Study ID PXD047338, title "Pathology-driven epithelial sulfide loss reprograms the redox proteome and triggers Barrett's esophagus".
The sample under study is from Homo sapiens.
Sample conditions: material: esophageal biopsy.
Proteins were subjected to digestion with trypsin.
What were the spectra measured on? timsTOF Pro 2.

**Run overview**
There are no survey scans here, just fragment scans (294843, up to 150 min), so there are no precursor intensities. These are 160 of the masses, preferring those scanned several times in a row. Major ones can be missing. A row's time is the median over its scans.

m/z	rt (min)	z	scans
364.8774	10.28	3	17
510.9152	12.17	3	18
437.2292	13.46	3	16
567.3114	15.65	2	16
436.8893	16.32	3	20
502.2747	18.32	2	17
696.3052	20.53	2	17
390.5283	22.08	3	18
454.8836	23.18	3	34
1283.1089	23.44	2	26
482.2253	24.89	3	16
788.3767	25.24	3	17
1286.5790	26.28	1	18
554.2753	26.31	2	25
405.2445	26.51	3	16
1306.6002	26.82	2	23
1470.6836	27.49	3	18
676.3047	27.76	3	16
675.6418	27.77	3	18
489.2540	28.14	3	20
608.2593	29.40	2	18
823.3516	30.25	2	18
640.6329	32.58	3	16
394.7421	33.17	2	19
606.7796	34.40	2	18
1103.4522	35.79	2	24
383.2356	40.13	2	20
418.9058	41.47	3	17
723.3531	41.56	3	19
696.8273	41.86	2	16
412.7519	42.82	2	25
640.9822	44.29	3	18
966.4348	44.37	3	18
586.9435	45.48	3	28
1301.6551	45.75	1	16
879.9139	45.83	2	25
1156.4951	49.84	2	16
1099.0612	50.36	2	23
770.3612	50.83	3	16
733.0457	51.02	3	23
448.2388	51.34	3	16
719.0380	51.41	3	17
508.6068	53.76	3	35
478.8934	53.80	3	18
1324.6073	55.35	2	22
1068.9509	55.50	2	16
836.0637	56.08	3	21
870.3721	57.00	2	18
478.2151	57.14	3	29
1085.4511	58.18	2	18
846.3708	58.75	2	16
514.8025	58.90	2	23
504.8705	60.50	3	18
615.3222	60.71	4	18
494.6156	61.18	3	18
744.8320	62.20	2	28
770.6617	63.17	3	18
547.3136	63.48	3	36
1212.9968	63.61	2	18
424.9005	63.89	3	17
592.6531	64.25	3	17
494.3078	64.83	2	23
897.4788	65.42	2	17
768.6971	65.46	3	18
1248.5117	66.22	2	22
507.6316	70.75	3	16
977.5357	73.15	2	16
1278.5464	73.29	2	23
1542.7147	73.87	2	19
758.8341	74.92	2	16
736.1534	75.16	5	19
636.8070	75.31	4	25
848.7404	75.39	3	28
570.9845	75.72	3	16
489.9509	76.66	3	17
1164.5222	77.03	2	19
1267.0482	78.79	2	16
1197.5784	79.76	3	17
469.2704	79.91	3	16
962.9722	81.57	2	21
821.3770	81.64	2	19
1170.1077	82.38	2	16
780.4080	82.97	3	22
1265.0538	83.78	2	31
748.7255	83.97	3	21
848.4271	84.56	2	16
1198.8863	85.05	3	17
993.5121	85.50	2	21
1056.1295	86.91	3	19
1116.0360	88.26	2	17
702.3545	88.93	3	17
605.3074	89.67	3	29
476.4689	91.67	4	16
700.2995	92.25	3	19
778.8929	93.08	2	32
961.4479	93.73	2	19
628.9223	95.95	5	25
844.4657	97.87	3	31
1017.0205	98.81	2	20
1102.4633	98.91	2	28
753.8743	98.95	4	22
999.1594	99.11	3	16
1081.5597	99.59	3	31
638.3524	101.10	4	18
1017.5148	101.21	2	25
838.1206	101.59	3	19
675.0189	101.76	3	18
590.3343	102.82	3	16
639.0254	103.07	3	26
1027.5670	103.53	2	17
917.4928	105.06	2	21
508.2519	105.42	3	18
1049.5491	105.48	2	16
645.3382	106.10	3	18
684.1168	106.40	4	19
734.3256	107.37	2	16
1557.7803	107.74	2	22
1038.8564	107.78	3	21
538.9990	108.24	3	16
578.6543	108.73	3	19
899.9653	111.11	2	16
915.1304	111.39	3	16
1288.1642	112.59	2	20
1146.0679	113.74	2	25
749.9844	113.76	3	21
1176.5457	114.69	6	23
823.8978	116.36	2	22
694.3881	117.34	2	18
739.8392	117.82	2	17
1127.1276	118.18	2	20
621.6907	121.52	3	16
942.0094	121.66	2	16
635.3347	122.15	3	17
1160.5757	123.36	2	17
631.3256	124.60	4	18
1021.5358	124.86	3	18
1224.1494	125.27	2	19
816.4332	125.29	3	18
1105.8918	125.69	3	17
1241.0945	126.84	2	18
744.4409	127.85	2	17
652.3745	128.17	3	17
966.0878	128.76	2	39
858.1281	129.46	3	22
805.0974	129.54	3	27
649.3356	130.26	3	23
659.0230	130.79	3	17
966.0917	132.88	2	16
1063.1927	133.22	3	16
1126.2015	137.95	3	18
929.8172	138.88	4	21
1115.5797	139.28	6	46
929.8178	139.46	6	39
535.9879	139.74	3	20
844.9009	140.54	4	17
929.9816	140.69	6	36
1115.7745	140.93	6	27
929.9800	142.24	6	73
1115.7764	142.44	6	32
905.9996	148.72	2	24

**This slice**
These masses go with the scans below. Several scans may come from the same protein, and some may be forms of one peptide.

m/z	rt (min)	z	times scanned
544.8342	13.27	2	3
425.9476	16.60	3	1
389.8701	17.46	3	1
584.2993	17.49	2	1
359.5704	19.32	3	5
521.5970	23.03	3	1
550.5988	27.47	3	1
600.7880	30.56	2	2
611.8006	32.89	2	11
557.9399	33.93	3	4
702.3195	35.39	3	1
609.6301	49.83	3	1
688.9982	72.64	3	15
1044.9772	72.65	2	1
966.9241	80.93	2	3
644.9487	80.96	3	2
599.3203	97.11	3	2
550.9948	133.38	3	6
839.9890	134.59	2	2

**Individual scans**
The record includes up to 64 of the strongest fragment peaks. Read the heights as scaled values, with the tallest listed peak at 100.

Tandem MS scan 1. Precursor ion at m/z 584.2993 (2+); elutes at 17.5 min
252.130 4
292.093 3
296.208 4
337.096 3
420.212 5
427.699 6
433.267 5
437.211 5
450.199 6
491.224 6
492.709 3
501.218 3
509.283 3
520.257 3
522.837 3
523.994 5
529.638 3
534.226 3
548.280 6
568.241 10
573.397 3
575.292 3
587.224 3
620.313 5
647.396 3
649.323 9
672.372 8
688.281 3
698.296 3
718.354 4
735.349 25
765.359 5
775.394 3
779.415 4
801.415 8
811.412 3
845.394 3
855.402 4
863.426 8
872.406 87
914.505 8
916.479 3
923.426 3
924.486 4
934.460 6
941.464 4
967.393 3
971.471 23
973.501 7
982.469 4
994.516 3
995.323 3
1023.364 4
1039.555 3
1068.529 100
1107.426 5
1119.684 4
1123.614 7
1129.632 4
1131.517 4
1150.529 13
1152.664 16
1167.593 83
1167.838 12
Possible identities:
1. VPVHDVTDASK (confidence 0.99)
Protein: Filamin-A (FLNA, P21333)
Peak assignments: 420.212 is y4; 427.699 is y8-18^2+; 548.280 is b5; 575.292 is p-18^2+; 649.323 is int PVHDVT; 735.349 is y7; 863.426 is b8; 872.406 is y8; 934.460 is b9; 971.471 is y9; 1068.529 is y10; 1167.593 is p

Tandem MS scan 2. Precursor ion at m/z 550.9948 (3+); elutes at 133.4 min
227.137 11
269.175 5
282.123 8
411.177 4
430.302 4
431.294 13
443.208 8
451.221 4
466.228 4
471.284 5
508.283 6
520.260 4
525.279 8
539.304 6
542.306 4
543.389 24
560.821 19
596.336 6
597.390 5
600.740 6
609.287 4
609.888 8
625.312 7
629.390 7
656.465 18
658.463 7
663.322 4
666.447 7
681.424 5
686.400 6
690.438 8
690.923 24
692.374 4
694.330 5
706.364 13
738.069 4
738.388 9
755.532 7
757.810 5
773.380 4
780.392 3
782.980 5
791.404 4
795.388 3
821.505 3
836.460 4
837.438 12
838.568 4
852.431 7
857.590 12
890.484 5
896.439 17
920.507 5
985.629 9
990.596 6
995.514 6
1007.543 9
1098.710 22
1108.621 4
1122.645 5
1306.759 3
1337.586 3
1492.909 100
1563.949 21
Possible identities:
1. SALSGHLETVILGLLK (confidence 0.99)
Protein: Annexin A2 (ANXA2, P07355) (or a close relative)
Peak assignments: 430.302 is y4; 543.389 is y5; 609.888 is y11-17^2+; 656.465 is y6; 681.424 is y13-18^2+; 755.532 is y7; 795.388 is b8; 838.568 is y8-18; 896.439 is b9; 985.629 is y9; 995.514 is b10; 1098.710 is y10; 1108.621 is b11; 1492.909 is y14; 1563.949 is y15

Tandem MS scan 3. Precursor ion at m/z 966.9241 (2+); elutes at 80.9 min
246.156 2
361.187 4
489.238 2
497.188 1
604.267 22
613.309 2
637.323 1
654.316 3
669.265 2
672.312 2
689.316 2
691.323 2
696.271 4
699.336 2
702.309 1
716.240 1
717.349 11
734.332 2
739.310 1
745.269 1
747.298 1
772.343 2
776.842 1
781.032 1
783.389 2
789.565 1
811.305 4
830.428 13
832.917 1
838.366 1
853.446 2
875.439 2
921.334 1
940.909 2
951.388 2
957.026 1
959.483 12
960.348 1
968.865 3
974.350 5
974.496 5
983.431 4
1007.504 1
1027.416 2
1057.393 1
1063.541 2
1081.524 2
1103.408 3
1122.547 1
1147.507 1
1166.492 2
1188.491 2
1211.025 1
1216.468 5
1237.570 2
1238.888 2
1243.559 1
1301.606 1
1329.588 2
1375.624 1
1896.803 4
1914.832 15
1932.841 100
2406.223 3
Possible identities:
1. AEDGSVIDYELIDQDAR with an aluminium ion in place of three protons (+23.958 Da) (unlocalised) (confidence 0.90)
Protein: Annexin A2 (ANXA2, P07355)
Peak assignments: 246.156 is y2; 361.187 is y3; 489.238 is y4; 604.267 is y5; 696.271 is b7; 699.336 is y6-18; 717.349 is y6; 811.305 is b8; 830.428 is y7; 959.483 is y8; 974.350 is b9; 1103.408 is b10; 1122.547 is y9; 1237.570 is y10; 1329.588 is b12; 1932.841 is p

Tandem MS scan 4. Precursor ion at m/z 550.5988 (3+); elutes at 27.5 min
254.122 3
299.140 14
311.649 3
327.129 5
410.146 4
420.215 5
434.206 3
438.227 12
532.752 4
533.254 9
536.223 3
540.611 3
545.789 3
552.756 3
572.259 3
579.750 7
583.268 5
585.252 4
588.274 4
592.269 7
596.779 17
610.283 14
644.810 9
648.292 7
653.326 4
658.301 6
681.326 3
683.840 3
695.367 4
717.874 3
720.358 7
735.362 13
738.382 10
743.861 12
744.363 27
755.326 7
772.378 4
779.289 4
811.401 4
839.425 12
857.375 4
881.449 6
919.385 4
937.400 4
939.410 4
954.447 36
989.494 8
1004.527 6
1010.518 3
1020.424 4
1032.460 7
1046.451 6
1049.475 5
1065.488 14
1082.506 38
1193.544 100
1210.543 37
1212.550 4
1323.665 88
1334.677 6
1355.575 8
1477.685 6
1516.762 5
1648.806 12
Possible identities:
1. YYIQQDTKGDYQK (confidence 0.99)
Protein: Annexin A2 (ANXA2, P07355) (or a close relative)
Peak assignments: 299.140 is a2; 327.129 is b2; 420.215 is y7^2+; 438.227 is y3; 532.752 is y9-18^2+; 592.269 is y5-18; 596.779 is y10-18^2+; 610.283 is y5; 653.326 is y11-18^2+; 720.358 is y6-18; 738.382 is y6; 743.861 is y12^2+; 839.425 is y7; 954.447 is y8; 1065.488 is y9-17; 1082.506 is y9; 1193.544 is y10-17; 1212.550 is b10; 1323.665 is y11

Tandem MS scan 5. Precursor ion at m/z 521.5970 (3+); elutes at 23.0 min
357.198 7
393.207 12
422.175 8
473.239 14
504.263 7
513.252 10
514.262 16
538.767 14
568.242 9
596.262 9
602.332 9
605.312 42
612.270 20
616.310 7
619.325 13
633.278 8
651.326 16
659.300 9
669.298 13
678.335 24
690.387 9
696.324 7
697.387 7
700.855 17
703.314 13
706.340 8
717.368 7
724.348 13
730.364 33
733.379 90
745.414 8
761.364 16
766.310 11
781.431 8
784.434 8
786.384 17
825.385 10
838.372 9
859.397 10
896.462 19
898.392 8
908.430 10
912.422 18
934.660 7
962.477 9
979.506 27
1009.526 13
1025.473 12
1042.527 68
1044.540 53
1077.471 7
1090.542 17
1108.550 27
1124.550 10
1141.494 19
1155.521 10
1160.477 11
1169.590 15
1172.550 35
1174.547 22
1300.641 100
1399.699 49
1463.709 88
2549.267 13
Possible identities:
1. VYKEM(ox)YKTDLEK (confidence 0.99)
Protein: Annexin A2 (ANXA2, P07355) (or a close relative)
Peak assignments: 504.263 is y4; 513.252 is y8-18^2+; 568.242 is int YKEM(ox); 605.312 is y5; 896.462 is y7; 979.506 is y8-64; 1108.550 is y9-64; 1155.521 is y9-17; 1172.550 is y9; 1174.547 is b9; 1300.641 is y10; 1399.699 is y11-64; 1463.709 is y11

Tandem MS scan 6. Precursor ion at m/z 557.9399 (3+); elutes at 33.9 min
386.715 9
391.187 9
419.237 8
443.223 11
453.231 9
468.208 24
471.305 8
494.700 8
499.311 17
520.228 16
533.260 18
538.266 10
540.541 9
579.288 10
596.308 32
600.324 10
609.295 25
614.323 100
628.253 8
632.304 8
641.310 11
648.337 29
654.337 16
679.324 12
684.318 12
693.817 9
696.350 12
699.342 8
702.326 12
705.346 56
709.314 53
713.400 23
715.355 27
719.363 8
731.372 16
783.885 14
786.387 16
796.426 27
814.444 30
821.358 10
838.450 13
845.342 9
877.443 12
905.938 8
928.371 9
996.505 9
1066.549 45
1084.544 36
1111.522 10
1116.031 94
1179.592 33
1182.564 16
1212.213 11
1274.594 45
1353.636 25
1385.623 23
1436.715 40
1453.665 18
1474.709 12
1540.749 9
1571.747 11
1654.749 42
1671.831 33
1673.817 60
Possible identities:
1. TPAQYDASELKASM(diox)K (confidence 0.35)
2. something else (confidence 0.65)
Protein: Annexin A2 (ANXA2, P07355) (or a close relative), if the peptide is right
Peak assignments: 468.208 is y4; 579.288 is y5-17; 596.308 is y5; 838.450 is y7; 996.505 is y9; 1111.522 is y10; 1274.594 is y11; 1385.623 is y12-17

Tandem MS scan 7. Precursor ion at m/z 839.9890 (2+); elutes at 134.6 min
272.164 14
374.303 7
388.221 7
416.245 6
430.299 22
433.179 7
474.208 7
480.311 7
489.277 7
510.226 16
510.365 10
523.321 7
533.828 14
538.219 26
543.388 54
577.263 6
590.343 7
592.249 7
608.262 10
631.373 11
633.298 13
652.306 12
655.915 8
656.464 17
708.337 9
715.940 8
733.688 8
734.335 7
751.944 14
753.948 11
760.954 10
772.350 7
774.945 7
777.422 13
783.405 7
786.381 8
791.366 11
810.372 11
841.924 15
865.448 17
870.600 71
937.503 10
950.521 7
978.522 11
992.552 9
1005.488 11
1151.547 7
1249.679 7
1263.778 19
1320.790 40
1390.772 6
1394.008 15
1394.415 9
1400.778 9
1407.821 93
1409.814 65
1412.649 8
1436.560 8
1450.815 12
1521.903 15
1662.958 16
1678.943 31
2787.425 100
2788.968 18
Possible identities:
1. SALSGHLET(fo)VILGLLK (confidence 0.35)
2. something else (confidence 0.65)
Protein: Annexin A2 (ANXA2, P07355) (or a close relative), if the peptide is right
Peak assignments: 272.164 is b3; 430.299 is y4; 543.388 is y5; 656.464 is y6; 751.944 is y14-18^2+; 760.954 is y14^2+; 1005.488 is b10-18; 1249.679 is b12; 1263.778 is y11; 1320.790 is y12; 1390.772 is y13-17; 1407.821 is y13

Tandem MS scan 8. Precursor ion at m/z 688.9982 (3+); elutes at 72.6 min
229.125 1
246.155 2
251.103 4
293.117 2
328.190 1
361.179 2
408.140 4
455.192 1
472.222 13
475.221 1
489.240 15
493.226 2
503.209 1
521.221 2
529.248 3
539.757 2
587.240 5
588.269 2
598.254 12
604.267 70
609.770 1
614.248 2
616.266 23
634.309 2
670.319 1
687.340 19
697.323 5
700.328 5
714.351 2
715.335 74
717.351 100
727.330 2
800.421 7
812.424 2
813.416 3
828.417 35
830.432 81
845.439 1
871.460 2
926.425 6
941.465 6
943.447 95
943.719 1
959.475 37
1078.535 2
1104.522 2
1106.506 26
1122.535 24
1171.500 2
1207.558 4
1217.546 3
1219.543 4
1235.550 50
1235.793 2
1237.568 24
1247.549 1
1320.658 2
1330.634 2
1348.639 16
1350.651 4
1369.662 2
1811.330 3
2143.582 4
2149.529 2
Against scan 3, this peptide measures about 132.14 Da heavier. The peaks in common include scan 3's y3, y4, y5, y6, y7, y8, y9 and y10. Moved by the same mass: scan 3's b7 to 828.417 (b8 here), b8 to 943.447 (b9 here), b9 to 1106.506 (b10 here), b10 to 1235.550 (b11 here).
Possible identities:
1. RAEDGSVIDYELIDQDAR (confidence 0.99)
Protein: Annexin A2 (ANXA2, P07355)
Peak assignments: 246.155 is y2; 361.179 is y3; 408.140 is int DYE; 455.192 is b4-17; 489.240 is y4; 521.221 is int IDYE; 587.240 is y5-17; 588.269 is a6; 598.254 is b6-18; 604.267 is y5; 609.770 is b11-17^2+; 616.266 is b6; 687.340 is a7; 697.323 is b7-18; 700.328 is y6-17; 715.335 is b7; 717.351 is y6; 800.421 is a8; 812.424 is y7-18; 813.416 is y7-17; 828.417 is b8; 830.432 is y7; 926.425 is b9-17; 941.465 is y8-18; 943.447 is b9; 959.475 is y8; 1104.522 is y9-18; 1106.506 is b10; 1122.535 is y9; 1207.558 is a11; 1217.546 is b11-18; 1235.550 is b11; 1237.568 is y10; 1330.634 is b12-18; 1348.639 is b12; 1350.651 is y11

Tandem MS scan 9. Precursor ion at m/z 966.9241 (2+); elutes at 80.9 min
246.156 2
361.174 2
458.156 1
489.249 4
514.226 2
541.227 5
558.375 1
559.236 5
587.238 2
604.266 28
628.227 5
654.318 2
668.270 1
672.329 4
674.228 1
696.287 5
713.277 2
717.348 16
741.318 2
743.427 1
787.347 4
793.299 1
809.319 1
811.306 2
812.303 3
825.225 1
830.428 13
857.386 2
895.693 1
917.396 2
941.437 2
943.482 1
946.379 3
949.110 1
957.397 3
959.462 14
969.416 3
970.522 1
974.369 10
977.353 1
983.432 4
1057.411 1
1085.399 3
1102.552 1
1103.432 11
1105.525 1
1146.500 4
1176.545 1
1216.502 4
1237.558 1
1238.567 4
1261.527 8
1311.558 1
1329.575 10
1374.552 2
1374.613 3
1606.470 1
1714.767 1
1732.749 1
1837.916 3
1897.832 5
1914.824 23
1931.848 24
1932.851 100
The same precursor as scan 3 and at about the same time. A modification may sit on another residue here, which would move the fragments between the two sites. The peaks in common include scan 3's b10, b12, y2, y4, y5, y6 and y7.
Possible identities:
1. AEDGSVIDYELIDQDAR and an aluminium ion in place of three protons (+23.958 Da), position not fixed by the fragments (confidence 0.90)
Protein: Annexin A2 (ANXA2, P07355)
Peak assignments: 246.156 is y2; 489.249 is y4; 541.227 is b6-18; 559.236 is b6; 587.238 is y5-17; 604.266 is y5; 654.318 is b7-18; 672.329 is b7; 717.348 is y6; 787.347 is b8; 830.428 is y7; 983.432 is y8; 1085.399 is b10-18; 1103.432 is b10; 1146.500 is y9; 1216.502 is b11; 1261.527 is y10; 1311.558 is b12-18; 1329.575 is b12; 1374.613 is y11; 1714.767 is y15-18; 1732.749 is y15; 1932.851 is p

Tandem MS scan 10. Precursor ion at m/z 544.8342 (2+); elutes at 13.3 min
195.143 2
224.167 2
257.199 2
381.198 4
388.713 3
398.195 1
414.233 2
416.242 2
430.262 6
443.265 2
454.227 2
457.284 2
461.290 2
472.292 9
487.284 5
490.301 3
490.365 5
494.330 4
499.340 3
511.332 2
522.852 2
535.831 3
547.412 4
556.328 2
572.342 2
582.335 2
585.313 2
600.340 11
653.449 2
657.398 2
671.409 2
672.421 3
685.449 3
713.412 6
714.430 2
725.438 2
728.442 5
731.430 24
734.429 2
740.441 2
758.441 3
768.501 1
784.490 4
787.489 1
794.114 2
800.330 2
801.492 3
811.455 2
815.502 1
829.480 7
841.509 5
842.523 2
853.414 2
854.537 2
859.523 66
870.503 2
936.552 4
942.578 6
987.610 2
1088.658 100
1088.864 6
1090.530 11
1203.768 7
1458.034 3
Possible identities:
1. TKKELASALK (confidence 0.99)
Protein: Annexin A2 (ANXA2, P07355) (or a close relative)
Peak assignments: 430.262 is y8^2+; 487.284 is b4; 535.831 is p-18^2+; 671.409 is b6; 713.412 is y7-18; 731.430 is y7; 740.441 is b7-18; 758.441 is b7; 811.455 is b8-18; 829.480 is b8; 841.509 is y8-18; 859.523 is y8; 987.610 is y9

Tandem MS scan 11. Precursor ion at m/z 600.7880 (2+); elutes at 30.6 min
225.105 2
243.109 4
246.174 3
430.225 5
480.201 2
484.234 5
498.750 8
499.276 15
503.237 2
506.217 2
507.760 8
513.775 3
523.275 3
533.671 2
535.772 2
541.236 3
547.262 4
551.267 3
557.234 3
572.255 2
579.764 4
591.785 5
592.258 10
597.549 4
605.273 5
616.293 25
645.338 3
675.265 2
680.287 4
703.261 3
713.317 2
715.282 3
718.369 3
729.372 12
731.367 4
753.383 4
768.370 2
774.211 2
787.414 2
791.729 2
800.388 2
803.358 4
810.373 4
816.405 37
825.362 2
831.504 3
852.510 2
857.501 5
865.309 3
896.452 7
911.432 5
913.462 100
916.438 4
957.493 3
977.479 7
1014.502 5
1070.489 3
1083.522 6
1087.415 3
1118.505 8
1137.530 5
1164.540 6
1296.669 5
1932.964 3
Possible identities:
1. ADTPSLGEGPEK (confidence 0.99)
Protein: Syntaxin-binding protein 2 (STXBP2, Q15833)
Peak assignments: 430.225 is y4; 484.234 is int PSLGE; 498.750 is y10-18^2+; 507.760 is y10^2+; 591.785 is p-18^2+; 616.293 is y6; 729.372 is y7; 810.373 is b9-18; 816.405 is y8; 896.452 is y9-17; 913.462 is y9; 1014.502 is y10

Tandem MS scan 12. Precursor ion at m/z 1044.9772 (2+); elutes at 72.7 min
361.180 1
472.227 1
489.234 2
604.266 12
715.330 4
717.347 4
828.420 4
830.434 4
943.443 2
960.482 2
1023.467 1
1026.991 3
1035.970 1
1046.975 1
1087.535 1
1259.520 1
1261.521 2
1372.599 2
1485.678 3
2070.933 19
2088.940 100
Possible identities: no confident match

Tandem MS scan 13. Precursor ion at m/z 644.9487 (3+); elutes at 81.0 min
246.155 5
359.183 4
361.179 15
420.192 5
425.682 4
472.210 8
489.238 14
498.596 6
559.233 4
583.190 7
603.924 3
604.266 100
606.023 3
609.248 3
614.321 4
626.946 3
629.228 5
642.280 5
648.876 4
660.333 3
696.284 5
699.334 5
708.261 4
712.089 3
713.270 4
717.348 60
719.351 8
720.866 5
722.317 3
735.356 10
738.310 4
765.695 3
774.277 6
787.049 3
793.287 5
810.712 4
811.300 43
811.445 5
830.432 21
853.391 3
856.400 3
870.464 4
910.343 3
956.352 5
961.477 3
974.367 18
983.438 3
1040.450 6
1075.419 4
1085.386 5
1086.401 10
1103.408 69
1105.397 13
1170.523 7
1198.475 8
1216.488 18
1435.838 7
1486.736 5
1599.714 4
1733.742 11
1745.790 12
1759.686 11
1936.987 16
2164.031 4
The same neutral mass as scan 3, at another charge and at about the same time. A modification may sit on another residue here, which would move the fragments between the two sites. The peaks in common include that scan's b9, b10, y2, y3, y4, y5, y6 and y7.
Possible identities:
1. AEDGSVIDYELIDQDAR with an aluminium ion in place of three protons (+23.958 Da); the site is not settled (confidence 0.90)
Protein: Annexin A2 (ANXA2, P07355)
Peak assignments: 246.155 is y2; 361.179 is y3; 472.210 is y4-17; 489.238 is y4; 583.190 is b6; 604.266 is y5; 699.334 is y6-18; 717.348 is y6; 793.287 is b8-18; 811.300 is b8; 830.432 is y7; 956.352 is b9-18; 974.367 is b9; 1085.386 is b10-18; 1103.408 is b10; 1198.475 is b11-18; 1216.488 is b11

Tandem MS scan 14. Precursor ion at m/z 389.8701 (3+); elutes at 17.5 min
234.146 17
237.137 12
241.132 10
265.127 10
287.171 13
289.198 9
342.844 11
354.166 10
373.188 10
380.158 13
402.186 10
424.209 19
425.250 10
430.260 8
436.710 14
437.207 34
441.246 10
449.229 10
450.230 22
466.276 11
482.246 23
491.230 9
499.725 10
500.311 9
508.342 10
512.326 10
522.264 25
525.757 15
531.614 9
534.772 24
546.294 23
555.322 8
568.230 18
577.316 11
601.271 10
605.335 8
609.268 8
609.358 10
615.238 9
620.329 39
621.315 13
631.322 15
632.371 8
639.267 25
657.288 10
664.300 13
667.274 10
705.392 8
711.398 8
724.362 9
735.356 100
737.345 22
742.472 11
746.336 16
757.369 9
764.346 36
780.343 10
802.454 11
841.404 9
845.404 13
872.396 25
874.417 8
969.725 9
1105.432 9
Possible identities:
1. VPVHDVTDASK (confidence 0.98)
Protein: Filamin-A (FLNA, P21333)
Peak assignments: 234.146 is y2; 287.171 is y3-18; 436.710 is y8^2+; 534.772 is y10^2+; 620.329 is y6; 735.356 is y7

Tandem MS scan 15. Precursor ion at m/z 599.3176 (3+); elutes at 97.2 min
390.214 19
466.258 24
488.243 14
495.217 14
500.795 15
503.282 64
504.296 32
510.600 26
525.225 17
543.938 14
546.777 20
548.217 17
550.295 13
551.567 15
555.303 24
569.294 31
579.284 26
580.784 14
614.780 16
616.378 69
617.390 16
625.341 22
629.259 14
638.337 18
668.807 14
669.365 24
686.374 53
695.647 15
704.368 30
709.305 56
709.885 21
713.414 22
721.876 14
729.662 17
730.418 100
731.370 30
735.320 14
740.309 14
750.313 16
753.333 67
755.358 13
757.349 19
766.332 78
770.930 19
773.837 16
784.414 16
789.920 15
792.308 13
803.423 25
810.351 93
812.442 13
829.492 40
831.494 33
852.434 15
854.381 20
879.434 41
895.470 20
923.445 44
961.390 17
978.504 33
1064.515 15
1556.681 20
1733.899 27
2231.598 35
Possible identities:
1. TKGVDEVTIVNILTNR and an aluminium ion in place of three protons (+23.958 Da), position not fixed by the fragments (confidence 0.40)
2. something else (confidence 0.60)
Protein: Annexin A2 (ANXA2, P07355), if the peptide is right
Peak assignments: 390.214 is y3; 616.378 is y5; 638.337 is b12-18^2+; 730.418 is y6; 735.320 is b7-18; 753.333 is b7; 829.492 is y7; 854.381 is b8

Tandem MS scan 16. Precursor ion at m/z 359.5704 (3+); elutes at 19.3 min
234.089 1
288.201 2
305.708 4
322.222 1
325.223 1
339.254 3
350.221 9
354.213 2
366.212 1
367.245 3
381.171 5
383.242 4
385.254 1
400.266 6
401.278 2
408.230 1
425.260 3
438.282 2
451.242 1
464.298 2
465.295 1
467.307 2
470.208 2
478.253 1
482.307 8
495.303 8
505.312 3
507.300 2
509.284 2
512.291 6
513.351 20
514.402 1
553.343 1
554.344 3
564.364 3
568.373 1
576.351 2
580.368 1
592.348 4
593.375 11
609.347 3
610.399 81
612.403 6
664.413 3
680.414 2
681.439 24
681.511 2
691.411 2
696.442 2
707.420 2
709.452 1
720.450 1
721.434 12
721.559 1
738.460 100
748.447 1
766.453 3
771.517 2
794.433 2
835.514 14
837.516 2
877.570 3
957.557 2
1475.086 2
Possible identities:
1. LKPGAPLRPK (confidence 0.98)
Protein: Filamin-A (FLNA, P21333)
Peak assignments: 305.708 is y5^2+; 354.213 is int KPGA; 367.245 is int PLR; 383.242 is y3-17; 400.266 is y3; 438.282 is int APLR; 464.298 is int PLRP; 482.307 is y9^2+; 513.351 is y4; 593.375 is y5-17; 610.399 is y5; 664.413 is y6-17; 681.439 is y6; 721.434 is y7-17; 738.460 is y7; 835.514 is y8

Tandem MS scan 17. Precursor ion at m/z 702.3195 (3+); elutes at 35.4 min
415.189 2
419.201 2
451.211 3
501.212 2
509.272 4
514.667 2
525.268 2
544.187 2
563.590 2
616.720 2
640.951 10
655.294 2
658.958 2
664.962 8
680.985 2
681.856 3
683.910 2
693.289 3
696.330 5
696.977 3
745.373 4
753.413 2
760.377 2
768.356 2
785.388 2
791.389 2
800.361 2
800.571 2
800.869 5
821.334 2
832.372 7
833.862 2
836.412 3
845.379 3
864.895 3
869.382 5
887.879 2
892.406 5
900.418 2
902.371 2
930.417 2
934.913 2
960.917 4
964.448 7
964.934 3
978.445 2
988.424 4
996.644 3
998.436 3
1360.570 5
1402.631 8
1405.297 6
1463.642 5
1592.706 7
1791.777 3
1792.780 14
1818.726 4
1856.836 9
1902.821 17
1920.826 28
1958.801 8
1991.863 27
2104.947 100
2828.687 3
Possible identities:
1. LAEQAERYDEM(diox)VESM(ox)KK (confidence 0.85)
2. something else (confidence 0.15)
Protein: 14-3-3 protein epsilon (YWHAE, P62258)
Peak assignments: 509.272 is y4; 640.951 is y15^3+; 680.985 is p-64^3+; 696.330 is p-18^3+; 832.372 is y13^2+; 833.862 is b14-17^2+; 836.412 is y7-64; 887.879 is y14-17^2+; 900.418 is y7; 960.917 is y15^2+; 1463.642 is y11; 1592.706 is y12; 1791.777 is y14; 1856.836 is y15-64; 1902.821 is y15-18; 1920.826 is y15; 1991.863 is y16; 2104.947 is p

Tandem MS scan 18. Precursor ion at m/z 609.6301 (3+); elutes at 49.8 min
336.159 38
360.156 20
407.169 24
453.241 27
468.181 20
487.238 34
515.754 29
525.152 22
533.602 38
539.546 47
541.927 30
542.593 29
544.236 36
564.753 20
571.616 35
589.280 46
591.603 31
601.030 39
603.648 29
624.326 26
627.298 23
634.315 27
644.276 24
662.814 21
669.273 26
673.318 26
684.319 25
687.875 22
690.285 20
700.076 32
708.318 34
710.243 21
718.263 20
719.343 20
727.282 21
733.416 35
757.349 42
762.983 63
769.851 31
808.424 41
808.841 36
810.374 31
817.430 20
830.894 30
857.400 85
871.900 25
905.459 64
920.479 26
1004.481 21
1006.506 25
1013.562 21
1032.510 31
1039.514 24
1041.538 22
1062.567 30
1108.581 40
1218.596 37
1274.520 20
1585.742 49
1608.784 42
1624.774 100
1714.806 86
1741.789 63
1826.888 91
Possible identities:
1. LSLE(-h2o)GDHSTPPSAYGSVK (confidence 0.25)
2. LSLEGD(-h2o)HSTPPSAYGSVK (confidence 0.05)
3. something else (confidence 0.70)
Protein: Annexin A2 (ANXA2, P07355) (or a close relative), if the peptide is right
Peak assignments, assuming the first: 453.241 is y9^2+; 624.326 is y6; 673.318 is y13^2+; 719.343 is b14^2+; 757.349 is y15^2+; 808.424 is y8; 857.400 is y17^2+; 905.459 is y9; 1006.506 is y10; 1608.784 is y16-18; 1826.888 is p

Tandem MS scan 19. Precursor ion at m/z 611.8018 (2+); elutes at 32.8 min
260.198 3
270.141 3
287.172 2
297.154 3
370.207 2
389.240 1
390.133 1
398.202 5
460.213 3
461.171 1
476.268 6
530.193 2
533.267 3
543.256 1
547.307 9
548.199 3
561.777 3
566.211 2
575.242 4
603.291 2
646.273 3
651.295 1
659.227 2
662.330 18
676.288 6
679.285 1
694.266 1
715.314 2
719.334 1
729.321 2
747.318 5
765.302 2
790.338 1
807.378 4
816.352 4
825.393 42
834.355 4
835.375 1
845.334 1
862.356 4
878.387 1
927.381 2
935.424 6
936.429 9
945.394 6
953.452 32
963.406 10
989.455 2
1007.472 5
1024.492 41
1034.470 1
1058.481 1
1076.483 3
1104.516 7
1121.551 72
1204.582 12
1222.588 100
Possible identities:
1. TPAQYDASELK (confidence 0.99)
Protein: Annexin A2 (ANXA2, P07355) (or a close relative)
Peak assignments: 260.198 is y2; 270.141 is b3; 297.154 is int PAQ; 370.207 is a4; 389.240 is y3; 398.202 is b4; 460.213 is int PAQY; 476.268 is y4; 543.256 is b5-18; 547.307 is y5; 575.242 is int PAQYD; 603.291 is p-17^2+; 662.330 is y6; 676.288 is b6; 719.334 is a7; 729.321 is b7-18; 747.318 is b7; 807.378 is y7-18; 816.352 is b8-18; 825.393 is y7; 834.355 is b8; 935.424 is y8-18; 936.429 is y8-17; 945.394 is b9-18; 953.452 is y8; 963.406 is b9; 1007.472 is y9-17; 1024.492 is y9; 1058.481 is b10-18; 1076.483 is b10; 1104.516 is y10-17; 1121.551 is y10; 1222.588 is p

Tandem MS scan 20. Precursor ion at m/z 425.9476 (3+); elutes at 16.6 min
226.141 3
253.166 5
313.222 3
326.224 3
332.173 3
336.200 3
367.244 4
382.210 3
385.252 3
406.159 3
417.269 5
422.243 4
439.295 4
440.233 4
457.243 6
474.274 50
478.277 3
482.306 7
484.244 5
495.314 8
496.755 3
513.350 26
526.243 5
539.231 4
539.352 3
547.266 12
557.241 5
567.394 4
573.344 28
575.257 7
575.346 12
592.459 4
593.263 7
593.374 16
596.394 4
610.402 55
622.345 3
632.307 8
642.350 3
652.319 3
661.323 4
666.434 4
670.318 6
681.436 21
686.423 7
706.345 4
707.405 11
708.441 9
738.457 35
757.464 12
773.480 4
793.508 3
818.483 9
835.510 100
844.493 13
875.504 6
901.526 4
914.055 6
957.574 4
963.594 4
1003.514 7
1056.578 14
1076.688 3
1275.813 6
Compared with scan 16, the neutral mass is about 199.13 Da heavier. The peaks in common include that scan's y4, y5, y6, y7, y8 and y9^2+.
Possible identities:
1. AKLKPGAPLRPK (confidence 0.99)
Protein: Filamin-A (FLNA, P21333)
Peak assignments: 313.222 is b3; 367.244 is int PLR; 482.306 is y9^2+; 513.350 is y4; 593.374 is y5-17; 610.402 is y5; 681.436 is y6; 738.457 is y7; 818.483 is y8-17; 835.510 is y8; 1076.688 is y10; 1275.813 is p

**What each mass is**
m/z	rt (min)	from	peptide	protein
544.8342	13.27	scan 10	TKKELASALK	ANXA2 (or a close relative)
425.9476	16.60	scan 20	AKLKPGAPLRPK	FLNA
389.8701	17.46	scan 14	VPVHDVTDASK	FLNA
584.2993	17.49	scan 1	VPVHDVTDASK	FLNA
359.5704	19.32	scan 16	LKPGAPLRPK	FLNA
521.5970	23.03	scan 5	VYKEM(ox)YKTDLEK	ANXA2 (or a close relative)
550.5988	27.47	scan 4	YYIQQDTKGDYQK	ANXA2 (or a close relative)
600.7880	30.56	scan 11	ADTPSLGEGPEK	STXBP2
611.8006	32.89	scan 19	TPAQYDASELK	ANXA2 (or a close relative)
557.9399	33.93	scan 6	TPAQYDASELKASM(diox)K (only a guess)	ANXA2 (or a close relative), if the peptide is right
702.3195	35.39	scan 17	LAEQAERYDEM(diox)VESM(ox)KK	YWHAE
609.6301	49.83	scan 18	LSLE(-h2o)GDHSTPPSAYGSVK (only a guess)	ANXA2 (or a close relative), if the peptide is right
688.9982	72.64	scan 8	RAEDGSVIDYELIDQDAR	ANXA2
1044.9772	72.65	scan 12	unassigned	-
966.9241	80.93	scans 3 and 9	AEDGSVIDYELIDQDAR, carrying an aluminium ion in place of three protons (+23.958 Da) at an undetermined site	ANXA2
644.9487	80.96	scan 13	AEDGSVIDYELIDQDAR plus an aluminium ion in place of three protons (+23.958 Da), site not determined	ANXA2
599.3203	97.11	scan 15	TKGVDEVTIVNILTNR with an aluminium ion in place of three protons (+23.958 Da); the site is not settled (only a guess)	ANXA2, if the peptide is right
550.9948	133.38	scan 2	SALSGHLETVILGLLK	ANXA2 (or a close relative)
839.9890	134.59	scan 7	SALSGHLET(fo)VILGLLK (only a guess)	ANXA2 (or a close relative), if the peptide is right

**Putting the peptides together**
- Scans 1, 14, 16 and 20: 3 peptides of Filamin-A (FLNA, P21333). These scans cover residues 267-278 and 1440-1450 of its 2647 residues.
- Scans 2, 3, 4, 5, 8, 9, 10, 13 and 19: 7 peptides of Annexin A2 (ANXA2, P07355). These scans cover residues 79-115, 146-157, 179-196 and 317-329 of its 339 residues. 5 of the peptides could also come from a close relative. Scans 6, 7, 15 and 18 may belong here too.